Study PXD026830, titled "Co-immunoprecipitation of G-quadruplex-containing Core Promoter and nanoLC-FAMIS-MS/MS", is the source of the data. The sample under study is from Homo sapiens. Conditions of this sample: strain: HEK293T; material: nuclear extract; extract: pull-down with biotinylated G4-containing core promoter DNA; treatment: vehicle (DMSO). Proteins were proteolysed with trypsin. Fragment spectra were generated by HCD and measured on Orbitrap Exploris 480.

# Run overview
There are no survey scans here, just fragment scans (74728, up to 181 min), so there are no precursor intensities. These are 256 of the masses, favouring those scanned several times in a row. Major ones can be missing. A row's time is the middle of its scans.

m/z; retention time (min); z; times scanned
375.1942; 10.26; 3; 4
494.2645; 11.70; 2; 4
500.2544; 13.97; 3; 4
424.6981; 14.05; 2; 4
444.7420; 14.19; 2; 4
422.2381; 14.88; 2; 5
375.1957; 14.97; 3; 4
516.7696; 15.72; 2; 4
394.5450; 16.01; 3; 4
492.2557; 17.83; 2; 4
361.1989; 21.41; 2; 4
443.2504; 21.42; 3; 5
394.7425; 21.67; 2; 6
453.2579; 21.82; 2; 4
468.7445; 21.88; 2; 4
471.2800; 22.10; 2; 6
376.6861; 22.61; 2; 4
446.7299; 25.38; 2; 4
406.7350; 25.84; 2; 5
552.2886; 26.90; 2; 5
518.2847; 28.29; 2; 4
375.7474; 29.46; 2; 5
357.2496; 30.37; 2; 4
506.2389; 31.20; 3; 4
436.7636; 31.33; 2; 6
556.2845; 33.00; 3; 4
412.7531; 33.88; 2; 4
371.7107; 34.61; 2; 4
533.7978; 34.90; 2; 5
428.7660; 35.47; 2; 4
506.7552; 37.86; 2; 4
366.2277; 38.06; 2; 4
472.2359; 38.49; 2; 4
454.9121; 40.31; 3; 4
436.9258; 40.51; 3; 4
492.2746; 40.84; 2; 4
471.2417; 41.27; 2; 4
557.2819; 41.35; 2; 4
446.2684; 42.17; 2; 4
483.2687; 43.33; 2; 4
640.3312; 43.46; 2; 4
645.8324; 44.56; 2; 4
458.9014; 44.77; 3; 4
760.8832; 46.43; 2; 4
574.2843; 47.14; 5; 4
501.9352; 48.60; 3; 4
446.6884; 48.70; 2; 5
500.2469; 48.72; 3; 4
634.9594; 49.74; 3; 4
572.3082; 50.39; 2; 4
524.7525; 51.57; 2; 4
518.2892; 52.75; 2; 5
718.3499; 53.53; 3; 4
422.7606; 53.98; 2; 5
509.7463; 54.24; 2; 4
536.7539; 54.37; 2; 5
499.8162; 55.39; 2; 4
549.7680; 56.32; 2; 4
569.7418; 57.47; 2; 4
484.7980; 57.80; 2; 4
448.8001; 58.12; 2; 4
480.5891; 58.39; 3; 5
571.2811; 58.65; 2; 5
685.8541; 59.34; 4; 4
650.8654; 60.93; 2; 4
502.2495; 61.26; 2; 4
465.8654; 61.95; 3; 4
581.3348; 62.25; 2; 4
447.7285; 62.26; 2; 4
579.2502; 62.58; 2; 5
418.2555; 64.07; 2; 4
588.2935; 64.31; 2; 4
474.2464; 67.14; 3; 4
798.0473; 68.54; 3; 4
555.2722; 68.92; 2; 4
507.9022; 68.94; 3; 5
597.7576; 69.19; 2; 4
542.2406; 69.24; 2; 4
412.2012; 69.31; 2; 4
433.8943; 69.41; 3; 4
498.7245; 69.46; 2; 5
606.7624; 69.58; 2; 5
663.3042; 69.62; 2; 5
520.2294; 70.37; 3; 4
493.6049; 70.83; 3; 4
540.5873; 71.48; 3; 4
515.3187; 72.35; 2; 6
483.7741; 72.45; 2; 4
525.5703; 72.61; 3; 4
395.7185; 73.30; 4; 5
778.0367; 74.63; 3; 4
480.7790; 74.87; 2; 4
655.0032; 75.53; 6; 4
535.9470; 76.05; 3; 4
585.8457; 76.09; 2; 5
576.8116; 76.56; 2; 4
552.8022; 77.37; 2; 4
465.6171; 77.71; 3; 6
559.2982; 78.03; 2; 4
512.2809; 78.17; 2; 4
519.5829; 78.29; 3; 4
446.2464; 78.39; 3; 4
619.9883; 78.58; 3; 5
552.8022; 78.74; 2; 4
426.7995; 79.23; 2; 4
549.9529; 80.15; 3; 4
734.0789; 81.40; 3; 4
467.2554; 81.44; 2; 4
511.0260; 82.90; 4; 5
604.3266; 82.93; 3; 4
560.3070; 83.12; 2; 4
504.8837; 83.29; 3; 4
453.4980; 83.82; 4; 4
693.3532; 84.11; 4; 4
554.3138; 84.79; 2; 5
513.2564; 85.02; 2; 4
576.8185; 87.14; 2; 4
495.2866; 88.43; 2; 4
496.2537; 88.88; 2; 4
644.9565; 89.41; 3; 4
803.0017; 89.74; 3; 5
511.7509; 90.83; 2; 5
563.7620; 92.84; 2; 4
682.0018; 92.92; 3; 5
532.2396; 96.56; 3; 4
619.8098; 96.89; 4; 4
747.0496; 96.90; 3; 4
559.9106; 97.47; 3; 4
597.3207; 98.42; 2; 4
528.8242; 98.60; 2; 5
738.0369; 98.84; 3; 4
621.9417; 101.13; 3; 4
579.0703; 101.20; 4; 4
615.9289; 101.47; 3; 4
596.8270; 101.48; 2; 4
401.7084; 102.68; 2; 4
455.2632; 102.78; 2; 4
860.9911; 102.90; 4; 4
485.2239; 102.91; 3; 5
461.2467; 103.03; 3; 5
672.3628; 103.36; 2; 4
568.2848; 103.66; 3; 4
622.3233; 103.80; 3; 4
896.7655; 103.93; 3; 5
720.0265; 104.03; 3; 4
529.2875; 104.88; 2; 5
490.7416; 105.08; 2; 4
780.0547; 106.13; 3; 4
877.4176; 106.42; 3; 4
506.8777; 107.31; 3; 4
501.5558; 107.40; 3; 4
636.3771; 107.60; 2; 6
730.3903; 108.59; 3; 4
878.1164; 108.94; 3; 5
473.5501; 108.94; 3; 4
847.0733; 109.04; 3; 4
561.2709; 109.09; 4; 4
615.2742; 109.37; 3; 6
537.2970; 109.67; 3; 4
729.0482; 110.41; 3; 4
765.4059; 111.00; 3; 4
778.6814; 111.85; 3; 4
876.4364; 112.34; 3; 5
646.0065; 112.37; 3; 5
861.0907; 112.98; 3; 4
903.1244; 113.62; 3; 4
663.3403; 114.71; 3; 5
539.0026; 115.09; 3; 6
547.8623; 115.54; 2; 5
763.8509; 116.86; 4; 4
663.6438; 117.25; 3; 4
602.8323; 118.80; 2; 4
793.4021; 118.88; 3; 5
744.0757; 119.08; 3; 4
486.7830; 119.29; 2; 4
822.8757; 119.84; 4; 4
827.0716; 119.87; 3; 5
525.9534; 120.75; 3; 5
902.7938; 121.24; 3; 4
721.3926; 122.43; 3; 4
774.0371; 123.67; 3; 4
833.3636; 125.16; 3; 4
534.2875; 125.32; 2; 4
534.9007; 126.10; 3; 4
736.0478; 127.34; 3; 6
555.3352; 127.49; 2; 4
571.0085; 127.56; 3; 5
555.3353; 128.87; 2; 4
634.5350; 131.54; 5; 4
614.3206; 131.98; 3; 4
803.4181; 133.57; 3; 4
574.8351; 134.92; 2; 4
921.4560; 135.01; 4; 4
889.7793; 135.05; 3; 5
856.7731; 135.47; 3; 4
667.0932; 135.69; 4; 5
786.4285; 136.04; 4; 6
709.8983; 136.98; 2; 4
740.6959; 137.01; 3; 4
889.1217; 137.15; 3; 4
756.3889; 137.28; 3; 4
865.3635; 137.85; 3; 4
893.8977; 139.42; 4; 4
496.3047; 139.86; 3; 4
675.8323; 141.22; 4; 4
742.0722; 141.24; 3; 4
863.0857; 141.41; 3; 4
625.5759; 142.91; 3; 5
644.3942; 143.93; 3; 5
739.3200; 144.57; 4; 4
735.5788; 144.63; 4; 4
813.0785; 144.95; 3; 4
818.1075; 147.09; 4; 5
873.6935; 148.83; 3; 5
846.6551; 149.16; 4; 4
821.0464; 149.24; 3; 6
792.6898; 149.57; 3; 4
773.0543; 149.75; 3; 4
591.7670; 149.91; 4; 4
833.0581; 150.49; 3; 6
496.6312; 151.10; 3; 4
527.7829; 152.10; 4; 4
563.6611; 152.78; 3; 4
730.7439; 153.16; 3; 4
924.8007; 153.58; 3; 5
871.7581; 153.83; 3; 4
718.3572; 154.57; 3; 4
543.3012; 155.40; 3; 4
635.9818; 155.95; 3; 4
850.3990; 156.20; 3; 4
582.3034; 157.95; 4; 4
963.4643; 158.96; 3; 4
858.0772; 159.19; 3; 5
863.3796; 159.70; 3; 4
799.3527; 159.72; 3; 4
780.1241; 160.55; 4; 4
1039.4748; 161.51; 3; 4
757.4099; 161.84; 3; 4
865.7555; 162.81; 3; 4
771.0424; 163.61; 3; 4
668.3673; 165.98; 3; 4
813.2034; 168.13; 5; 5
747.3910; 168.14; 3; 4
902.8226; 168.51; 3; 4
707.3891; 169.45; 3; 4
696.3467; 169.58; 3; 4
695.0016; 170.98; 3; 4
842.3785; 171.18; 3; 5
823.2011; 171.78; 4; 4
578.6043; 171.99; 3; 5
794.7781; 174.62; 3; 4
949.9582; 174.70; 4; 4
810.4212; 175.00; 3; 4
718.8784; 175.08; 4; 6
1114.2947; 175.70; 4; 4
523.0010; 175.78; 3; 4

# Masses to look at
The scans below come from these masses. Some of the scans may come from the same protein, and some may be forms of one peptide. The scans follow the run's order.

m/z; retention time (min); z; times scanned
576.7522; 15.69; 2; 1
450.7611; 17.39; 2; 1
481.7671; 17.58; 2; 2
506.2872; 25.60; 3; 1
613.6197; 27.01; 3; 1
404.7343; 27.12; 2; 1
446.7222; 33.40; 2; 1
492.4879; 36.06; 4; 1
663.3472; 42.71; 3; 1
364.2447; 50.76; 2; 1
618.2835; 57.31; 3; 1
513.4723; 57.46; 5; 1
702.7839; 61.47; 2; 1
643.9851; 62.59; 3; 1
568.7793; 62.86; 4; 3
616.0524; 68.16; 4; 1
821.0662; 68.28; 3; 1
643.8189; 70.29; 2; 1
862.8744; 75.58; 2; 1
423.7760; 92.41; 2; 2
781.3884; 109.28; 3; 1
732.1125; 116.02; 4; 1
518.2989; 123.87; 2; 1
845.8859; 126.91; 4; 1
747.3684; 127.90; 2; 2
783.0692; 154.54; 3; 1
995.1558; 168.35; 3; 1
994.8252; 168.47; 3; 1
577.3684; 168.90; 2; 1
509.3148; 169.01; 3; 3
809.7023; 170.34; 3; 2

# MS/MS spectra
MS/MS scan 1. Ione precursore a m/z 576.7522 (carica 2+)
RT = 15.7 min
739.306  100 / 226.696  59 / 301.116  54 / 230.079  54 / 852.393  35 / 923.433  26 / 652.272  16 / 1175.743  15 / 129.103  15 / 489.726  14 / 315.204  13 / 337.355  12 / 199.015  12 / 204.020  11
Rank 1: NDALSEC(cam)TSR
Estimated confidence: very likely
Not ruled out: n/a
From: Zinc finger protein 292 (ZNF292, O60281)
Marked peaks: 652.272 is y(5), 739.306 is y(6), 852.393 is y(7), 923.433 is y(8), 230.079 is b(2), 301.116 is b(3)

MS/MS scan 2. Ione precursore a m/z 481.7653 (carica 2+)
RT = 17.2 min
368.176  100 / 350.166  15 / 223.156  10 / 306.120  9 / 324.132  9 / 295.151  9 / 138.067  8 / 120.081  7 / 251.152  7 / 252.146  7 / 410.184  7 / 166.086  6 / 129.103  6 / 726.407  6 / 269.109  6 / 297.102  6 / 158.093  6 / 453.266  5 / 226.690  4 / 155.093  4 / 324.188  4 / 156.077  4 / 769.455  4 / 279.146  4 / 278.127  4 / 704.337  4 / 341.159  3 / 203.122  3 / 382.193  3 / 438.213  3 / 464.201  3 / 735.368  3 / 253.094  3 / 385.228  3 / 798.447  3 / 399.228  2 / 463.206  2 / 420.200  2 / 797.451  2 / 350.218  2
Rank 1: VKRPMNAF
Estimated confidence: toss-up
Not ruled out: n/a
From: Transcription factor SOX-2 (SOX2, P48431) (or a close relative), if the peptide is right
Marked peaks: 166.086 is y(1), 735.368 is y(6), 726.407 is b(6), 797.451 is b(7), 399.228 is b(7)++, 464.201 is y(4)-H2O, 769.455 is a(7), 120.081 is immonium F

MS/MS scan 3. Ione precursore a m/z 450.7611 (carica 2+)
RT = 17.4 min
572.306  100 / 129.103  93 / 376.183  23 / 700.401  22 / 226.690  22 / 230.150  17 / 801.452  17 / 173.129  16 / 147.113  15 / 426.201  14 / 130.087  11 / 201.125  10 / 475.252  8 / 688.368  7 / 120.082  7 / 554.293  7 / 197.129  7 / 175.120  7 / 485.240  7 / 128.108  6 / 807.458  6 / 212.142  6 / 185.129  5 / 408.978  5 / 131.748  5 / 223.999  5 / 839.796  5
Rank 1: VTKPVGGDK
Estimated confidence: near certain
Not ruled out: n/a
From: Large ribosomal subunit protein eL6 (RPL6, Q02878)
Marked peaks: 147.113 is y(1), 376.183 is y(4), 475.252 is y(5), 572.306 is y(6), 700.401 is y(7), 801.452 is y(8), 201.125 is b(2), 129.103 is y(1)-H2O, 130.087 is y(1)-NH3, 554.293 is y(6)-H2O, 173.129 is a(2), 197.129 is int. PV, 230.150 is int. TK, 426.201 is int. PVGGD

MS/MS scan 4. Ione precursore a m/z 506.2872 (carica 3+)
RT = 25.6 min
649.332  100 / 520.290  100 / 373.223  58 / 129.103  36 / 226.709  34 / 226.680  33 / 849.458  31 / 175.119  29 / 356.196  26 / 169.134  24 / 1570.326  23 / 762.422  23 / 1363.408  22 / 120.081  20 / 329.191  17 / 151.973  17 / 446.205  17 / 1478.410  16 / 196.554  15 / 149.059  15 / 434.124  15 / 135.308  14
Rank 1: KKPVSQSLEFPTR
Estimated confidence: near certain
Not ruled out: n/a
From: Zinc finger protein 292 (ZNF292, O60281)
Marked peaks: 175.119 is y(1), 373.223 is y(3), 520.290 is y(4), 649.332 is y(5), 762.422 is y(6), 849.458 is y(7), 129.103 is b(2)++, 356.196 is y(3)-NH3, 120.081 is immonium F

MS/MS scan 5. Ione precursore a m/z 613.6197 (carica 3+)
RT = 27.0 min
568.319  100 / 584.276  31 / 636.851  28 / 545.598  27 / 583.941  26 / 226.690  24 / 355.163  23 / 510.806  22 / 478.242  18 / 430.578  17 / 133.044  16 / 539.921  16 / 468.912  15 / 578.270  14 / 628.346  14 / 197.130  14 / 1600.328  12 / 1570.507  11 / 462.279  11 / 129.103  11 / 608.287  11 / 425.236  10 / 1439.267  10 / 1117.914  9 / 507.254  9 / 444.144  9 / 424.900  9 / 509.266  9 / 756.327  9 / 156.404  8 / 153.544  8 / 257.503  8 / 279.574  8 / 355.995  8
Rank 1: DRRPLLTAPDHC(cam)SDDA
Estimated confidence: very likely
Not ruled out: n/a
From: RNA exonuclease 4 (REXO4, Q9GZR2)
Marked peaks: 462.279 is b(8)++, 510.806 is b(9)++, 568.319 is b(10)++, 636.851 is b(11)++, 133.044 is immonium C(cam)

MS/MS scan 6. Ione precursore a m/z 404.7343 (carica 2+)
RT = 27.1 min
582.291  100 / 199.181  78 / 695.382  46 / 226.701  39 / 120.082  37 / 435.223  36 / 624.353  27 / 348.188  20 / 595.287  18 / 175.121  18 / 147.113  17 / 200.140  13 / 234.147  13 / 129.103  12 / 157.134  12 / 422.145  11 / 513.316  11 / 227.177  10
Rank 1: LIFSNSK
Estimated confidence: very likely
Not ruled out: n/a
From: PH-interacting protein (PHIP, Q8WWQ0)
Marked peaks: 147.113 is y(1), 234.147 is y(2), 348.188 is y(3), 435.223 is y(4), 582.291 is y(5), 695.382 is y(6), 227.177 is b(2), 129.103 is y(1)-H2O, 199.181 is a(2), 120.082 is immonium F

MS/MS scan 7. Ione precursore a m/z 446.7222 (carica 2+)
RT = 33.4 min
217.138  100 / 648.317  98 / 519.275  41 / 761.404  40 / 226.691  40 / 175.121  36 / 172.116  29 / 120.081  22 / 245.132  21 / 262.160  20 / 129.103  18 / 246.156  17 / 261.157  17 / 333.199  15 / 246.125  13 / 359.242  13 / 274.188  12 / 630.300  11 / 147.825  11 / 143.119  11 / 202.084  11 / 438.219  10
Rank 1: MLEC(cam)IAR
Estimated confidence: near certain
Not ruled out: n/a
From: Condensin-2 complex subunit G2 (NCAPG2, Q86XI2)
Marked peaks: 175.121 is y(1), 246.156 is y(2), 359.242 is y(3), 519.275 is y(4), 648.317 is y(5), 761.404 is y(6), 245.132 is b(2), 630.300 is y(5)-H2O, 217.138 is a(2), 438.219 is precursor-NH3++

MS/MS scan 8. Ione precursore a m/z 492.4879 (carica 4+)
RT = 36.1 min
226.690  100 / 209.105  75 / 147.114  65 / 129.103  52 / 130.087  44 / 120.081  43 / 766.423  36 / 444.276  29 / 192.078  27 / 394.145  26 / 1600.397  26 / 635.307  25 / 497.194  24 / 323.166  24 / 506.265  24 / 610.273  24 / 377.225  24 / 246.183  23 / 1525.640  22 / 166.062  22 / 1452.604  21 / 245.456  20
Rank 1: AHC(cam)QLVHHFTTEEMVK
Estimated confidence: near certain
Not ruled out: n/a
From: Zinc finger protein 292 (ZNF292, O60281)
Marked peaks: 147.114 is y(1), 246.183 is y(2), 377.225 is y(3), 506.265 is y(4), 635.307 is y(5), 209.105 is b(2), 497.194 is b(4), 610.273 is b(5), 129.103 is y(1)-H2O, 130.087 is y(1)-NH3, 120.081 is immonium F

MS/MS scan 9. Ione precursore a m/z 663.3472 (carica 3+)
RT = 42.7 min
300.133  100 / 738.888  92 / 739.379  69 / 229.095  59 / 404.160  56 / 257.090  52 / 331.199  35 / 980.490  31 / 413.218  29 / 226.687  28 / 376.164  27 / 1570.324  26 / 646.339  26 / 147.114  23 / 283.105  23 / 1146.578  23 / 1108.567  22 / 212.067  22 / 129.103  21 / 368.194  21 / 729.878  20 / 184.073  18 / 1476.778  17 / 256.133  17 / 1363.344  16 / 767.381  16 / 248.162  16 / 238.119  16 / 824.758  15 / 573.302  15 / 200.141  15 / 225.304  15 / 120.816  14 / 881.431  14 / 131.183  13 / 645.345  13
Rank 1: NNALVPGTIQVNGHGGQPSK
Estimated confidence: near certain
Not ruled out: n/a
From: PH-interacting protein (PHIP, Q8WWQ0)
Marked peaks: 147.114 is y(1), 331.199 is y(3), 573.302 is y(6), 767.381 is y(8), 881.431 is y(9), 980.490 is y(10), 1108.567 is y(11), 1476.778 is y(15), 738.888 is y(15)++, 229.095 is b(2), 300.133 is b(3), 413.218 is b(4), 129.103 is y(1)-H2O, 729.878 is y(15)-H2O++, 212.067 is b(2)-NH3, 283.105 is b(3)-NH3, 238.119 is int. PGT-H2O, 256.133 is int. PGT

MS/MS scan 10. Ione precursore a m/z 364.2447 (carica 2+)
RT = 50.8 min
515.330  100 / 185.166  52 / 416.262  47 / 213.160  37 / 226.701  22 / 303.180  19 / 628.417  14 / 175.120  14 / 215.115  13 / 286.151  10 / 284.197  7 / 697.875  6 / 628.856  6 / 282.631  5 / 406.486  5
Rank 1: VLVLAGR
Estimated confidence: near certain
Not ruled out: n/a
From: Large ribosomal subunit protein eL27 (RPL27, P61353) (or a close relative)
Marked peaks: 175.120 is y(1), 303.180 is y(3), 416.262 is y(4), 515.330 is y(5), 628.417 is y(6), 213.160 is b(2), 215.115 is y(2)-NH3, 286.151 is y(3)-NH3, 185.166 is a(2), 284.197 is int. VLA

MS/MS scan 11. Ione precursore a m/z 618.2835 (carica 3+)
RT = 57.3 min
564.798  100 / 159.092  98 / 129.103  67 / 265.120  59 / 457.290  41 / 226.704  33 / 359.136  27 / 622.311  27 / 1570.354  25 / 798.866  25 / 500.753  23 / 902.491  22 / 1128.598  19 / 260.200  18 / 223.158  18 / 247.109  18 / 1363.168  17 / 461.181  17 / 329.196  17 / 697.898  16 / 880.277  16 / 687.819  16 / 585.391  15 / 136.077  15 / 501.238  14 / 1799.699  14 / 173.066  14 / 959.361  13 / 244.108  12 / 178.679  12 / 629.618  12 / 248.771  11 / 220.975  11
Rank 1: EYWMDPEGEMKPGRK
Estimated confidence: very likely
Not ruled out: n/a
From: Activated RNA polymerase II transcriptional coactivator p15 (SUB1, P53999)
Marked peaks: 457.290 is y(4), 585.391 is y(5), 902.491 is y(8), 1128.598 is y(10), 564.798 is y(10)++, 622.311 is y(11)++, 129.103 is y(1)-H2O, 461.181 is b(3)-H2O, 265.120 is a(2), 136.077 is immonium Y, 159.092 is immonium W

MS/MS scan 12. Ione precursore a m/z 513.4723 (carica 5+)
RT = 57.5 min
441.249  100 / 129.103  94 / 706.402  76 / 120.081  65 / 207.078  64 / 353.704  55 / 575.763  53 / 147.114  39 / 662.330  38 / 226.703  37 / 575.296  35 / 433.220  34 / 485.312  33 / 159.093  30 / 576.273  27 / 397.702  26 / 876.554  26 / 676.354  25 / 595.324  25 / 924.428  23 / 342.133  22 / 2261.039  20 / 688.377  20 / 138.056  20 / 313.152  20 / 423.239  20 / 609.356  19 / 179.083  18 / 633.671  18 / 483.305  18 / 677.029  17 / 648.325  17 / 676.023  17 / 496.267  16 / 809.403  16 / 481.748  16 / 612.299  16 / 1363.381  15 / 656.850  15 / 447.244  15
Rank 1: KPASGPGAVVRPPKAPEDFSQNWK
Estimated confidence: very likely
Not ruled out: n/a
From: RNA exonuclease 4 (REXO4, Q9GZR2)
Marked peaks: 147.114 is y(1), 575.296 is y(4), 662.330 is y(5), 809.403 is y(6), 924.428 is y(7), 575.763 is y(9)++, 676.023 is y(18)+++, 441.249 is b(5), 595.324 is b(7), 129.103 is y(1)-H2O, 423.239 is b(5)-H2O, 313.152 is int. PASG, 342.133 is int. PED, 120.081 is immonium F, 159.093 is immonium W, 676.354 is y(18)+++ 13C

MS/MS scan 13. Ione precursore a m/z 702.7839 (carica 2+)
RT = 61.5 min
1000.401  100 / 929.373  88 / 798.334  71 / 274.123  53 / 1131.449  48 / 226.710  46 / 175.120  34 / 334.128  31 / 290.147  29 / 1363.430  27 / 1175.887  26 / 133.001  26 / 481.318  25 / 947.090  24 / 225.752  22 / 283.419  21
Rank 1: AAMMAMSEYEDR
Estimated confidence: near certain
Not ruled out: n/a
From: Zinc finger homeobox protein 3 (ZFHX3, Q15911)
Marked peaks: 175.120 is y(1), 290.147 is y(2), 798.334 is y(6), 929.373 is y(7), 1000.401 is y(8), 1131.449 is y(9), 274.123 is b(3), 334.128 is int. AMM

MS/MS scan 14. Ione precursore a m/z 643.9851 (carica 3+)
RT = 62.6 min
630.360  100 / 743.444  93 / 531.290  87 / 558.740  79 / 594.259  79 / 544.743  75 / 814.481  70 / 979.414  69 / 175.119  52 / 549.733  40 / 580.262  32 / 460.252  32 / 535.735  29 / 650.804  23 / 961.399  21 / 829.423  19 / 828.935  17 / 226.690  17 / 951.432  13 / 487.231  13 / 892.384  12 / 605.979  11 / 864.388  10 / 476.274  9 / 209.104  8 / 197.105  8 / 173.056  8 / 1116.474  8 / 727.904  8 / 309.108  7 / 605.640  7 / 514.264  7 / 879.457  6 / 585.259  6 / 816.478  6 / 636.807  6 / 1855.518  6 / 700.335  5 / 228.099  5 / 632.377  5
Rank 1: DGTSDRPYSHALVAGIDR
Estimated confidence: near certain
Not ruled out: n/a
From: Large ribosomal subunit protein eL27 (RPL27, P61353)
Marked peaks: 175.119 is y(1), 460.252 is y(4), 531.290 is y(5), 630.360 is y(6), 743.444 is y(7), 814.481 is y(8), 476.274 is y(9)++, 727.904 is y(13)++, 828.935 is y(15)++, 879.457 is y(16)++, 173.056 is b(2), 892.384 is b(8), 979.414 is b(9), 1116.474 is b(10), 558.740 is b(10)++, 594.259 is b(11)++, 650.804 is b(12)++, 700.335 is b(13)++, 514.264 is y(5)-NH3, 961.399 is b(9)-H2O, 549.733 is b(10)-H2O++, 585.259 is b(11)-H2O++, 864.388 is a(8), 209.104 is int. HA

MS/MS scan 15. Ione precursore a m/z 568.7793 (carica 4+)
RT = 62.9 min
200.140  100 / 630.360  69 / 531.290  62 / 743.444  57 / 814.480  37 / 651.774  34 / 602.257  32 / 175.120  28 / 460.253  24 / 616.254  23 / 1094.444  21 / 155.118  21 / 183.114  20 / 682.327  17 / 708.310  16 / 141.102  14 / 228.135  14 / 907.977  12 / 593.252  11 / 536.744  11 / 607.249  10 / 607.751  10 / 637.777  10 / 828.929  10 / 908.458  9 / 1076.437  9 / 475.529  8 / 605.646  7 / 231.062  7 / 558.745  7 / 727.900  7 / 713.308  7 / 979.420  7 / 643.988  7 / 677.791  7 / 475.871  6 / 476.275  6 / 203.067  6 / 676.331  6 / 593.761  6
Compared with scan 14, this peptide measures about 342.15 Da heavier. Recurring here: scan 14's y(4), y(5), y(6), y(7), y(8), y(9)++, y(13)++ and y(15)++.
Rank 1: NIDDGTSDRPYSHALVAGIDR
Estimated confidence: near certain
Not ruled out: n/a
From: Large ribosomal subunit protein eL27 (RPL27, P61353)
Marked peaks: 175.120 is y(1), 460.253 is y(4), 531.290 is y(5), 630.360 is y(6), 743.444 is y(7), 814.480 is y(8), 476.275 is y(9)++, 727.900 is y(13)++, 828.929 is y(15)++, 605.646 is y(17)+++, 643.988 is y(18)+++, 682.327 is y(19)+++, 228.135 is b(2), 616.254 is b(6), 200.140 is a(2), 203.067 is int. SD, 231.062 is int. DD

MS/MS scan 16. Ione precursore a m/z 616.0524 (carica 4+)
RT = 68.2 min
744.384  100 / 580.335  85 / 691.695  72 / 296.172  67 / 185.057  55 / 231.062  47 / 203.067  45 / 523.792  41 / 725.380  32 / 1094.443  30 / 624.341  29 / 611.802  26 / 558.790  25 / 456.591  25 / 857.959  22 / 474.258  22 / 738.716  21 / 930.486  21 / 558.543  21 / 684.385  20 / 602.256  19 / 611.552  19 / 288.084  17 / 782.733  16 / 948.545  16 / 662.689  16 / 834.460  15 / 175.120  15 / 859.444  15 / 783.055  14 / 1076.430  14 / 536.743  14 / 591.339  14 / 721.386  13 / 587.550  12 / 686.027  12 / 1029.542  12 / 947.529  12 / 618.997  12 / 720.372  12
Rank 1: DDGTSDRPYSHALVAGIDRYPR
Estimated confidence: near certain
Not ruled out: n/a
From: Large ribosomal subunit protein eL27 (RPL27, P61353)
Marked peaks: 175.120 is y(1), 591.339 is y(4), 296.172 is y(4)++, 474.258 is y(8)++, 523.792 is y(9)++, 580.335 is y(10)++, 684.385 is y(12)++, 456.591 is y(12)+++, 857.959 is y(15)++, 624.341 is y(16)+++, 662.689 is y(17)+++, 691.695 is y(18)+++, 725.380 is y(19)+++, 744.384 is y(20)+++, 558.543 is y(20)++++, 782.733 is y(21)+++, 231.062 is b(2), 288.084 is b(3), 1094.443 is b(10), 859.444 is y(7)-NH3, 930.486 is y(8)-NH3, 1076.430 is b(10)-H2O, 203.067 is a(2), 611.552 is precursor-H2O++++, 611.802 is precursor-NH3++++, 558.790 is y(20)++++ 13C

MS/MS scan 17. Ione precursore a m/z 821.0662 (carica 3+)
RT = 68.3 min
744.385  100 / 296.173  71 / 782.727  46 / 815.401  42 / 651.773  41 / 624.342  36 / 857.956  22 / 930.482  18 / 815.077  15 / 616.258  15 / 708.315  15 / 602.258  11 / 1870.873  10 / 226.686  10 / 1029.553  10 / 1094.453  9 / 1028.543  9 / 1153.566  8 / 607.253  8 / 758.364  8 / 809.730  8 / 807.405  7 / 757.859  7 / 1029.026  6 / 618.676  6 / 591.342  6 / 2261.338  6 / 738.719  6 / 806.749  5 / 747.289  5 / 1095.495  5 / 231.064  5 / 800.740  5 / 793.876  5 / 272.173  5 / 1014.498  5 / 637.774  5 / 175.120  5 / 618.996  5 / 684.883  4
Same neutral mass as scan 16, at another charge and at about the same time. The peaks in common include that scan's b(2), b(10), y(1), y(4), y(4)++, y(15)++, y(20)+++ and y(21)+++.
Rank 1: DDGTSDRPYSHALVAGIDRYPR
Estimated confidence: very likely
Not ruled out: n/a
From: Large ribosomal subunit protein eL27 (RPL27, P61353)
Marked peaks: 175.120 is y(1), 272.173 is y(2), 591.342 is y(4), 296.173 is y(4)++, 857.956 is y(15)++, 744.385 is y(20)+++, 782.727 is y(21)+++, 231.064 is b(2), 747.289 is b(7), 1094.453 is b(10), 616.258 is b(11)++, 651.773 is b(12)++, 708.315 is b(13)++, 757.859 is b(14)++, 1870.873 is b(18), 1095.495 is b(20)++, 930.482 is y(8)-NH3, 1028.543 is y(9)-H2O, 1029.553 is y(9)-NH3, 607.253 is b(11)-H2O++, 815.077 is precursor-H2O+++, 815.401 is precursor-NH3+++, 758.364 is b(14)++ 13C

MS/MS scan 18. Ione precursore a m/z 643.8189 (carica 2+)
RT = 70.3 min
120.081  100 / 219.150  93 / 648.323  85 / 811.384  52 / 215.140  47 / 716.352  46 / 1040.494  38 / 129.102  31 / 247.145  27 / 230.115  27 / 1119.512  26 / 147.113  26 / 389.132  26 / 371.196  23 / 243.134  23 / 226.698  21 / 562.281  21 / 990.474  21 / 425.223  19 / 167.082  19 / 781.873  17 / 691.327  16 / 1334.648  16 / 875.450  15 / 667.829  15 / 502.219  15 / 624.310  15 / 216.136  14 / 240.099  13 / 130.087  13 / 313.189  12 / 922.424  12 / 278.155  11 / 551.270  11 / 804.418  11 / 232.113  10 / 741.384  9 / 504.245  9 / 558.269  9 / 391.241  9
Rank 1: FVTQYPC(cam)MIK
Estimated confidence: near certain
Not ruled out: n/a
From: Zinc finger protein 292 (ZNF292, O60281)
Marked peaks: 147.113 is y(1), 391.241 is y(3), 551.270 is y(4), 648.323 is y(5), 811.384 is y(6), 1040.494 is y(8), 247.145 is b(2), 129.102 is y(1)-H2O, 130.087 is y(1)-NH3, 922.424 is y(7)-NH3, 219.150 is a(2), 230.115 is int. TQ, 389.132 is int. PC(cam)M, 502.219 is int. PC(cam)MI, 120.081 is immonium F

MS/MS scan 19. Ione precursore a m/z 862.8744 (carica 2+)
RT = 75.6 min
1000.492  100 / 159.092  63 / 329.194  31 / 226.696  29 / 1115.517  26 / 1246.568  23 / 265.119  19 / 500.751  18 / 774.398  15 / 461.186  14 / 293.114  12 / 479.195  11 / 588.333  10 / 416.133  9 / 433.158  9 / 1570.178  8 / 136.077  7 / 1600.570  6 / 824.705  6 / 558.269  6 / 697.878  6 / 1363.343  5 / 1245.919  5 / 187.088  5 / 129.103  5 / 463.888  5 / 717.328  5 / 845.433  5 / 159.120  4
Against scan 11, this peptide measures about 128.09 Da lighter. Shifted by that mass, divided by the ion's charge: scan 11's y(4) to 329.194 (y(3) here), y(8) to 774.398 (y(7) here), y(10) to 1000.492 (y(9) here), y(10)++ to 500.751 (y(9)++ here), y(11)++ to 558.269 (y(10)++ here).
Rank 1: EYWMDPEGEMKPGR
Estimated confidence: near certain
Not ruled out: n/a
From: Activated RNA polymerase II transcriptional coactivator p15 (SUB1, P53999)
Marked peaks: 329.194 is y(3), 588.333 is y(5), 774.398 is y(7), 1000.492 is y(9), 500.751 is y(9)++, 1115.517 is y(10), 558.269 is y(10)++, 1246.568 is y(11), 293.114 is b(2), 479.195 is b(3), 461.186 is b(3)-H2O, 265.119 is a(2), 433.158 is int. WMD, 136.077 is immonium Y, 159.092 is immonium W

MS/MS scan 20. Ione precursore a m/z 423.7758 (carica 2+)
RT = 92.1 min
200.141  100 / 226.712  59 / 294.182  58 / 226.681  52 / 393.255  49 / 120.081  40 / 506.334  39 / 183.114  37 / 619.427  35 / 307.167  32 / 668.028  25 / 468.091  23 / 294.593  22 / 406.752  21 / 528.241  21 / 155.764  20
Rank 1: NLLIVFK
Estimated confidence: near certain
Not ruled out: n/a
From: Zinc finger protein 292 (ZNF292, O60281)
Marked peaks: 294.182 is y(2), 393.255 is y(3), 506.334 is y(4), 619.427 is y(5), 200.141 is a(2), 120.081 is immonium F

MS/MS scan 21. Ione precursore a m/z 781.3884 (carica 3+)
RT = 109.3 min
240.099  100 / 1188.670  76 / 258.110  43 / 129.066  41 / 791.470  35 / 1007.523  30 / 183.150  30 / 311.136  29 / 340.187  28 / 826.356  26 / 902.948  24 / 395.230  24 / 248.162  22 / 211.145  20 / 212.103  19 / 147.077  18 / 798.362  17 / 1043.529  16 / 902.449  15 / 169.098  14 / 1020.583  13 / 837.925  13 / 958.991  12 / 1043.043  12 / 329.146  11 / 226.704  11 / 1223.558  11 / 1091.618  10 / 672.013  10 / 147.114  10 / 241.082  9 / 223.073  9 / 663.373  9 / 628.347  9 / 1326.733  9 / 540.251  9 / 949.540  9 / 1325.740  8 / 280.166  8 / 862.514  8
Rank 1: EQAPLEMSMHPAASAPLSVFTK
Estimated confidence: near certain
Not ruled out: n/a
From: Transcription initiation factor TFIID subunit 2 (TAF2, Q6P1X5)
Marked peaks: 147.114 is y(1), 248.162 is y(2), 395.230 is y(3), 791.470 is y(7), 862.514 is y(8), 949.540 is y(9), 1020.583 is y(10), 1091.618 is y(11), 1188.670 is y(12), 1325.740 is y(13), 663.373 is y(13)++, 837.925 is y(16)++, 902.449 is y(17)++, 958.991 is y(18)++, 1007.523 is y(19)++, 672.013 is y(19)+++, 1043.043 is y(20)++, 258.110 is b(2), 329.146 is b(3), 240.099 is b(2)-H2O, 241.082 is b(2)-NH3, 311.136 is b(3)-H2O, 169.098 is int. AP, 183.150 is int. PL-CO, 211.145 is int. PL, 340.187 is int. PLE, 902.948 is y(17)++ 13C, 1326.733 is y(13) 13C

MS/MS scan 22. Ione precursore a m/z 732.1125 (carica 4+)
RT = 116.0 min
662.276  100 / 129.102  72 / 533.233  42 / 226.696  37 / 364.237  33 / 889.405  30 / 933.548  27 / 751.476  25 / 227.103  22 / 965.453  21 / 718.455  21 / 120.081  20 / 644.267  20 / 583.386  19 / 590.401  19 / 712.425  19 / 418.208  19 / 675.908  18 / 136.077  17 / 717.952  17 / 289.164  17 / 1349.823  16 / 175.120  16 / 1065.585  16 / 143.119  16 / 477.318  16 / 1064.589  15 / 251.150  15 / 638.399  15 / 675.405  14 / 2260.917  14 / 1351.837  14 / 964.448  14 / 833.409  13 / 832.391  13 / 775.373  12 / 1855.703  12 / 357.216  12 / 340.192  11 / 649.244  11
Rank 1: LLHLLLDDMPVKPYSDGEGGIEDENR
Estimated confidence: near certain
Not ruled out: n/a
From: Nuclear pore complex protein Nup205 (NUP205, Q92621)
Marked peaks: 175.120 is y(1), 289.164 is y(2), 418.208 is y(3), 533.233 is y(4), 662.276 is y(5), 775.373 is y(6), 832.391 is y(7), 889.405 is y(8), 364.237 is b(3), 477.318 is b(4), 590.401 is b(5), 933.548 is b(8), 1064.589 is b(9), 644.267 is y(5)-H2O, 251.150 is int. LH, 136.077 is immonium Y, 1065.585 is b(9) 13C

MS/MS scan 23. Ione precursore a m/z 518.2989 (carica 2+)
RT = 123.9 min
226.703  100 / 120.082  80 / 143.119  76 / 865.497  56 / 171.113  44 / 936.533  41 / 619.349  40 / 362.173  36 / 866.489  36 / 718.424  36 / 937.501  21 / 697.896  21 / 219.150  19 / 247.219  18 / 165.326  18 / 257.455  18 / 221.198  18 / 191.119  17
Rank 1: VAFVDMLLK
Estimated confidence: near certain
Not ruled out: n/a
From: Condensin-2 complex subunit G2 (NCAPG2, Q86XI2)
Marked peaks: 619.349 is y(5), 718.424 is y(6), 865.497 is y(7), 936.533 is y(8), 171.113 is b(2), 143.119 is a(2), 362.173 is int. FVD, 120.082 is immonium F

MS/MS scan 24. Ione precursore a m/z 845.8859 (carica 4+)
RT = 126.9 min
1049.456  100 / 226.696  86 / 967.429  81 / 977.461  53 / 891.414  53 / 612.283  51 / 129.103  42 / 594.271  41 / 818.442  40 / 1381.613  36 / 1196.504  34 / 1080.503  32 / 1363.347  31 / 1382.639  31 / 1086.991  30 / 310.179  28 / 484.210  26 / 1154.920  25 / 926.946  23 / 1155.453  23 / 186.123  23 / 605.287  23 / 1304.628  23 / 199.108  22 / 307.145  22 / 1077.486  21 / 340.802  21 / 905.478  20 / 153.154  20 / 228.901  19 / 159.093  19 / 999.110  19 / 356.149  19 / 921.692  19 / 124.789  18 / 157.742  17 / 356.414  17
Rank 1: LHEMTPEEIESMTASVDVGKFPC(cam)DQLEC(cam)K
Estimated confidence: very likely
Not ruled out: n/a
From: Zinc finger protein 292 (ZNF292, O60281)
Marked peaks: 307.145 is y(2), 1049.456 is y(8), 1196.504 is y(9), 1381.613 is y(11), 891.414 is y(15)++, 926.946 is y(16)++, 977.461 is y(17)++, 612.283 is b(5), 967.429 is b(8), 484.210 is b(8)++, 1080.503 is b(9), 605.287 is b(10)++, 129.103 is y(1)-H2O, 1077.486 is y(19)-H2O++, 594.271 is b(5)-H2O, 186.123 is int. GK, 199.108 is int. TP, 356.149 is int. PEE

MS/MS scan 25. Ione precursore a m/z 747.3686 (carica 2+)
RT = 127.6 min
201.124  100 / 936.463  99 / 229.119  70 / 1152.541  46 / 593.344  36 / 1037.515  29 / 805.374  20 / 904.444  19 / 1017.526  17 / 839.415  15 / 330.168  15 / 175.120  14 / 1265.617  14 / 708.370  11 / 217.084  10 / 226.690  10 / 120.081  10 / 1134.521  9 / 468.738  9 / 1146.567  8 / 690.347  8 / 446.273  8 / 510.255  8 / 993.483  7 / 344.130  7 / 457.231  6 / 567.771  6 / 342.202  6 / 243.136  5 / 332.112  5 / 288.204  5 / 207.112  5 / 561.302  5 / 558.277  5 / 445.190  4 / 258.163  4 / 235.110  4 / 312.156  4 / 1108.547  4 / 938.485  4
Rank 1: DIIDTPMDFATVR
Estimated confidence: near certain
Not ruled out: n/a
From: PH-interacting protein (PHIP, Q8WWQ0)
Marked peaks: 175.120 is y(1), 446.273 is y(4), 593.344 is y(5), 708.370 is y(6), 839.415 is y(7), 936.463 is y(8), 468.738 is y(8)++, 1037.515 is y(9), 1152.541 is y(10), 1265.617 is y(11), 229.119 is b(2), 342.202 is b(3), 457.231 is b(4), 558.277 is b(5), 510.255 is y(9)-H2O++, 1134.521 is y(10)-H2O, 567.771 is y(10)-H2O++, 201.124 is a(2), 217.084 is int. DT, 312.156 is int. IDT-H2O, 330.168 is int. IDT, 344.130 is int. PMD, 120.081 is immonium F

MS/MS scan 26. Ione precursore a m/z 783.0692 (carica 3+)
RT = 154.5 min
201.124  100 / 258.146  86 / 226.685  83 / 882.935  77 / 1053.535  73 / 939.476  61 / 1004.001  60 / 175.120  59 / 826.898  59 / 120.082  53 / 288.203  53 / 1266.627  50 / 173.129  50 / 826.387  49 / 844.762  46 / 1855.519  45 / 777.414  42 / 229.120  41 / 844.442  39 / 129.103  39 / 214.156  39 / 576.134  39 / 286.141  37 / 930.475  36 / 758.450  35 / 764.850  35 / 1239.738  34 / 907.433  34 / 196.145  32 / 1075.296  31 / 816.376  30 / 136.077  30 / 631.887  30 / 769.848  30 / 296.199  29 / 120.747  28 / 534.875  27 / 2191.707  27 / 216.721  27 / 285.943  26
Rank 1: QLVEIILTAC(cam)PQDLIQAEDR + a sodium ion in place of a proton (+21.982 Da) (site open)
Estimated confidence: toss-up
Not ruled out: n/a
From: Nuclear pore complex protein Nup205 (NUP205, Q92621), if the peptide is right
Marked peaks: 175.120 is y(1), 844.442 is y(7), 769.848 is y(13)++, 826.387 is y(14)++, 882.935 is y(15)++, 939.476 is y(16)++, 1004.001 is y(17)++, 1053.535 is y(18)++, 930.475 is y(16)-H2O++, 214.156 is a(2)

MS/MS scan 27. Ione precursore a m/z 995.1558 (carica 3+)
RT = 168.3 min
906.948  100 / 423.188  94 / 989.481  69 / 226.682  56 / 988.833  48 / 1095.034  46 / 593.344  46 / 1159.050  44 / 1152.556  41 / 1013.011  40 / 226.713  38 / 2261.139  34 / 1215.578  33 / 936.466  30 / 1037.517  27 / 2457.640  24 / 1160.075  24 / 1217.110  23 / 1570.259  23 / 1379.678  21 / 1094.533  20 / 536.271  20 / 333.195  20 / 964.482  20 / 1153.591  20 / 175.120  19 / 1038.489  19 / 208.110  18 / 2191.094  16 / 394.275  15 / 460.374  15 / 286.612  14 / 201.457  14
Rank 1: QPVDLLEYPDYRDIIDTPMDFATVR via the M+1 peak
Estimated confidence: very likely
Not ruled out: n/a
From: PH-interacting protein (PHIP, Q8WWQ0)
Marked peaks: 175.120 is y(1), 593.344 is y(5), 936.466 is y(8), 1037.517 is y(9), 1152.556 is y(10), 906.948 is y(15)++, 964.482 is y(16)++, 1013.011 is y(17)++, 1094.533 is y(18)++, 1159.050 is y(19)++, 1215.578 is y(20)++, 208.110 is b(2)-H2O, 423.188 is b(4)-NH3, 536.271 is b(5)-NH3, 988.833 is precursor-H2O+++, 1095.034 is y(18)++ 13C

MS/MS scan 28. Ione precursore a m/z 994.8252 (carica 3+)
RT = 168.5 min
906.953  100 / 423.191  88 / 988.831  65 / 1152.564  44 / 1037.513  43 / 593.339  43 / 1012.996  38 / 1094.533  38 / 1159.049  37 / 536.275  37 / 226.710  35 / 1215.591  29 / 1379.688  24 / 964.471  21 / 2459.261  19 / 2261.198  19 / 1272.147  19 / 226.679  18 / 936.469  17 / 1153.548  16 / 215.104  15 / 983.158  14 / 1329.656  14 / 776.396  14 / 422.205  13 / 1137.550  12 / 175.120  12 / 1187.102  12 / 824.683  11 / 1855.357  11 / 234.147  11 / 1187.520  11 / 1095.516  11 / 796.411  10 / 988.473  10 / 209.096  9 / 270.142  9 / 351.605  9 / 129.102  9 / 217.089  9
Compared with scan 25, this peptide measures about 1488.73 Da heavier. The peaks in common include that scan's y(1), y(5), y(8) and y(9).
Rank 1: QPVDLLEYPDYRDIIDTPMDFATVR
Estimated confidence: near certain
Not ruled out: n/a
From: PH-interacting protein (PHIP, Q8WWQ0)
Marked peaks: 175.120 is y(1), 593.339 is y(5), 936.469 is y(8), 1037.513 is y(9), 906.953 is y(15)++, 964.471 is y(16)++, 1012.996 is y(17)++, 1094.533 is y(18)++, 1159.049 is y(19)++, 1215.591 is y(20)++, 1272.147 is y(21)++, 1329.656 is y(22)++, 209.096 is b(2)-NH3, 422.205 is b(4)-H2O, 423.191 is b(4)-NH3, 536.275 is b(5)-NH3, 1152.564 is b(10)-H2O, 1153.548 is b(10)-NH3, 988.831 is precursor-H2O+++, 215.104 is int. VD

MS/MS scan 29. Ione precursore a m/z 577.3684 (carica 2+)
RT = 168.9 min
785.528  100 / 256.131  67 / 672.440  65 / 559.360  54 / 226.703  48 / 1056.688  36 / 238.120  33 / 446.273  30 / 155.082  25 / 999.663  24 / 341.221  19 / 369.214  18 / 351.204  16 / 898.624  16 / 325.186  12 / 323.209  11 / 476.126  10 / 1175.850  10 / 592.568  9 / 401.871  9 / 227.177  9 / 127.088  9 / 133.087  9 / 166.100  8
Rank 1: PGTILIILTGR
Estimated confidence: near certain
Not ruled out: n/a
From: Large ribosomal subunit protein eL6 (RPL6, Q02878)
Marked peaks: 446.273 is y(4), 559.360 is y(5), 672.440 is y(6), 785.528 is y(7), 898.624 is y(8), 999.663 is y(9), 1056.688 is y(10), 155.082 is b(2), 256.131 is b(3), 369.214 is b(4), 238.120 is b(3)-H2O, 351.204 is b(4)-H2O, 127.088 is a(2), 341.221 is a(4), 227.177 is int. IL

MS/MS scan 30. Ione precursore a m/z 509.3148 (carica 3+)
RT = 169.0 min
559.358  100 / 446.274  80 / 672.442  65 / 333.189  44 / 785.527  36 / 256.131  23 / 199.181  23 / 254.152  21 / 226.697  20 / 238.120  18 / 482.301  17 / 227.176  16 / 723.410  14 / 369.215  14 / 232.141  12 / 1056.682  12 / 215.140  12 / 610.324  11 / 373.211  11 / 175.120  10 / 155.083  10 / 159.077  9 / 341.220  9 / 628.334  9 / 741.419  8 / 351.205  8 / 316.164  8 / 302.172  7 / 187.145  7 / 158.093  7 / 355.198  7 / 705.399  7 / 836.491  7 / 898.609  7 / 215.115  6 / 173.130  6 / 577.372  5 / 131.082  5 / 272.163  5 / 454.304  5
Compared with scan 29, the neutral mass is about 372.20 Da heavier. Shared peaks include that scan's y(4), y(5), y(6), y(7), y(8) and y(10). Moved by the same mass: that scan's b(3) to 628.334 (b(7) here), b(4) to 741.419 (b(8) here).
Rank 1: ASITPGTILIILTGR
Estimated confidence: near certain
Not ruled out: n/a
From: Large ribosomal subunit protein eL6 (RPL6, Q02878)
Marked peaks: 175.120 is y(1), 232.141 is y(2), 333.189 is y(3), 446.274 is y(4), 559.358 is y(5), 672.442 is y(6), 785.527 is y(7), 898.609 is y(8), 1056.682 is y(10), 577.372 is y(11)++, 159.077 is b(2), 272.163 is b(3), 373.211 is b(4), 628.334 is b(7), 741.419 is b(8), 158.093 is y(1)-NH3, 215.115 is y(2)-NH3, 316.164 is y(3)-NH3, 254.152 is b(3)-H2O, 355.198 is b(4)-H2O, 610.324 is b(7)-H2O, 723.410 is b(8)-H2O, 836.491 is b(9)-H2O, 131.082 is a(2), 155.083 is int. PG, 187.145 is int. IT-CO, 199.181 is int. IL-CO, 215.140 is int. IT, 227.176 is int. IL, 238.120 is int. TPG-H2O, 256.131 is int. TPG, 302.172 is int. SIT, 369.215 is int. ITPG, 482.301 is int. PGTIL

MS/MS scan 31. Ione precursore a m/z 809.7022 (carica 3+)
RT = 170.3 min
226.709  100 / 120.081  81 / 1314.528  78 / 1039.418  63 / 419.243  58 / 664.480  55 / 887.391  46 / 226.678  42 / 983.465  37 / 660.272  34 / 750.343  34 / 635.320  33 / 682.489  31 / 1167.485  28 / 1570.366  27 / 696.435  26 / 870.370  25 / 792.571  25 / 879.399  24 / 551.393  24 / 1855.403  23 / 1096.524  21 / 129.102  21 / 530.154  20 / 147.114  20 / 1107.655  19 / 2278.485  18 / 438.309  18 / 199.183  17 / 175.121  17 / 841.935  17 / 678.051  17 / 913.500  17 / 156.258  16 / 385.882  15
Rank 1: QC(cam)EELLNLIFQC(cam)EDSEPFR
Estimated confidence: near certain
Not ruled out: n/a
From: PH-interacting protein (PHIP, Q8WWQ0)
Marked peaks: 175.121 is y(1), 419.243 is y(3), 635.320 is y(5), 750.343 is y(6), 879.399 is y(7), 1039.418 is y(8), 1167.485 is y(9), 1314.528 is y(10), 660.272 is b(5), 887.391 is b(7), 530.154 is b(4)-NH3, 870.370 is b(7)-NH3, 983.465 is b(8)-NH3, 1096.524 is b(9)-NH3, 120.081 is immonium F

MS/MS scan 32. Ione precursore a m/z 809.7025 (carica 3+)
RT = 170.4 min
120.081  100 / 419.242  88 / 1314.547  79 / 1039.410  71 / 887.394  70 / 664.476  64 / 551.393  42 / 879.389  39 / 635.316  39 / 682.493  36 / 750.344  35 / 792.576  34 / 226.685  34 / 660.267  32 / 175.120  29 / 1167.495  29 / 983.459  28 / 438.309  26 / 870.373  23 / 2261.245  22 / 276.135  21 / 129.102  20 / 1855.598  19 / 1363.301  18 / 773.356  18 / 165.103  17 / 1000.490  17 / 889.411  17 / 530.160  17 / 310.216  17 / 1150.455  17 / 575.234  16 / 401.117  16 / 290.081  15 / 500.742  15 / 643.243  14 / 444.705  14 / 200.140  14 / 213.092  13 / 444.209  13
The same precursor as scan 31 and at about the same time. Recurring here: that scan's y(1), y(3), y(5), y(6), y(7), y(8), y(9) and y(10).
Rank 1: QC(cam)EELLNLIFQC(cam)EDSEPFR
Estimated confidence: near certain
Not ruled out: n/a
From: PH-interacting protein (PHIP, Q8WWQ0)
Marked peaks: 175.120 is y(1), 419.242 is y(3), 635.316 is y(5), 750.344 is y(6), 879.389 is y(7), 1039.410 is y(8), 1167.495 is y(9), 1314.547 is y(10), 660.267 is b(5), 773.356 is b(6), 887.394 is b(7), 1000.490 is b(8), 1150.455 is y(9)-NH3, 575.234 is y(9)-H2O++, 401.117 is b(3)-NH3, 530.160 is b(4)-NH3, 643.243 is b(5)-NH3, 870.373 is b(7)-NH3, 983.459 is b(8)-NH3, 276.135 is int. FQ, 290.081 is int. C(cam)E, 120.081 is immonium F

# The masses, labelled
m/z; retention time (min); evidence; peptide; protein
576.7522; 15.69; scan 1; NDALSEC(cam)TSR; ZNF292
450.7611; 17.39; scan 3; VTKPVGGDK; RPL6
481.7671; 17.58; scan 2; VKRPMNAF (only a guess); SOX2 (or a close relative), if the peptide is right
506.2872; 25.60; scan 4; KKPVSQSLEFPTR; ZNF292
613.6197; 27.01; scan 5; DRRPLLTAPDHC(cam)SDDA; REXO4
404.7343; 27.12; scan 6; LIFSNSK; PHIP
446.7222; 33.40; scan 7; MLEC(cam)IAR; NCAPG2
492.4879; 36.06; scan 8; AHC(cam)QLVHHFTTEEMVK; ZNF292
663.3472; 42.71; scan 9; NNALVPGTIQVNGHGGQPSK; PHIP
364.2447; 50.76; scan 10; VLVLAGR; RPL27 (or a close relative)
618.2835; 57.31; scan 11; EYWMDPEGEMKPGRK; SUB1
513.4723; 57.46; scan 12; KPASGPGAVVRPPKAPEDFSQNWK; REXO4
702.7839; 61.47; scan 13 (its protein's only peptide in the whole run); AAMMAMSEYEDR; ZFHX3 (rests on one peptide)
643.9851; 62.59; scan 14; DGTSDRPYSHALVAGIDR; RPL27
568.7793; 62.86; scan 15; NIDDGTSDRPYSHALVAGIDR; RPL27
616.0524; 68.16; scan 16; DDGTSDRPYSHALVAGIDRYPR; RPL27
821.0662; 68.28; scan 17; DDGTSDRPYSHALVAGIDRYPR; RPL27
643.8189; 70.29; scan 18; FVTQYPC(cam)MIK; ZNF292
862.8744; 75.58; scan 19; EYWMDPEGEMKPGR; SUB1
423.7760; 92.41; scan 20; NLLIVFK; ZNF292
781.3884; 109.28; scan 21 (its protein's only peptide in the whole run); EQAPLEMSMHPAASAPLSVFTK; TAF2 (rests on one peptide)
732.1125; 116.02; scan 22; LLHLLLDDMPVKPYSDGEGGIEDENR; NUP205
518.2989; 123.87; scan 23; VAFVDMLLK; NCAPG2
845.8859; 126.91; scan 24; LHEMTPEEIESMTASVDVGKFPC(cam)DQLEC(cam)K; ZNF292
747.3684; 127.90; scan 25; DIIDTPMDFATVR; PHIP
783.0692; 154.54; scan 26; QLVEIILTAC(cam)PQDLIQAEDR, carrying a sodium ion in place of a proton (+21.982 Da) at an undetermined site (only a guess); NUP205, if the peptide is right
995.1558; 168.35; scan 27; QPVDLLEYPDYRDIIDTPMDFATVR via the M+1 peak; PHIP
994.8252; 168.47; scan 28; QPVDLLEYPDYRDIIDTPMDFATVR; PHIP
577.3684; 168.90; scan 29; PGTILIILTGR; RPL6
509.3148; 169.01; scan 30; ASITPGTILIILTGR; RPL6
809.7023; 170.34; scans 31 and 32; QC(cam)EELLNLIFQC(cam)EDSEPFR; PHIP

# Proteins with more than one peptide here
- Scans 1, 4, 8, 18, 20 and 24: 6 peptides of Zinc finger protein 292 (ZNF292, O60281). These scans cover residues 1966-1981, 2095-2107, 2196-2224, 2372-2391 and 2422-2428 of its 2723 residues.
- Scans 3, 29 and 30: 3 peptides of Large ribosomal subunit protein eL6 (RPL6, Q02878). These scans cover residues 92-100 and 142-156 of its 288 residues.
- Scans 5 and 12: 2 peptides of RNA exonuclease 4 (REXO4, Q9GZR2). These scans cover residues 48-71 and 407-422 of its 422 residues.
- Scans 6, 9, 25, 27, 28, 31 and 32: 5 peptides of PH-interacting protein (PHIP, Q8WWQ0). These scans cover residues 1324-1367, 1387-1393 and 1614-1633 of its 1821 residues.
- Scans 7 and 23: 2 peptides of Condensin-2 complex subunit G2 (NCAPG2, Q86XI2). These scans cover residues 477-485 and 961-967 of its 1143 residues.
- Scans 10, 14, 15, 16 and 17: 4 peptides of Large ribosomal subunit protein eL27 (RPL27, P61353). These scans cover residues 11-17 and 28-51 of its 136 residues. 1 of the peptides could also come from a close relative.
- Scans 11 and 19: 2 peptides of Activated RNA polymerase II transcriptional coactivator p15 (SUB1, P53999). These scans cover residues 87-101 of its 127 residues.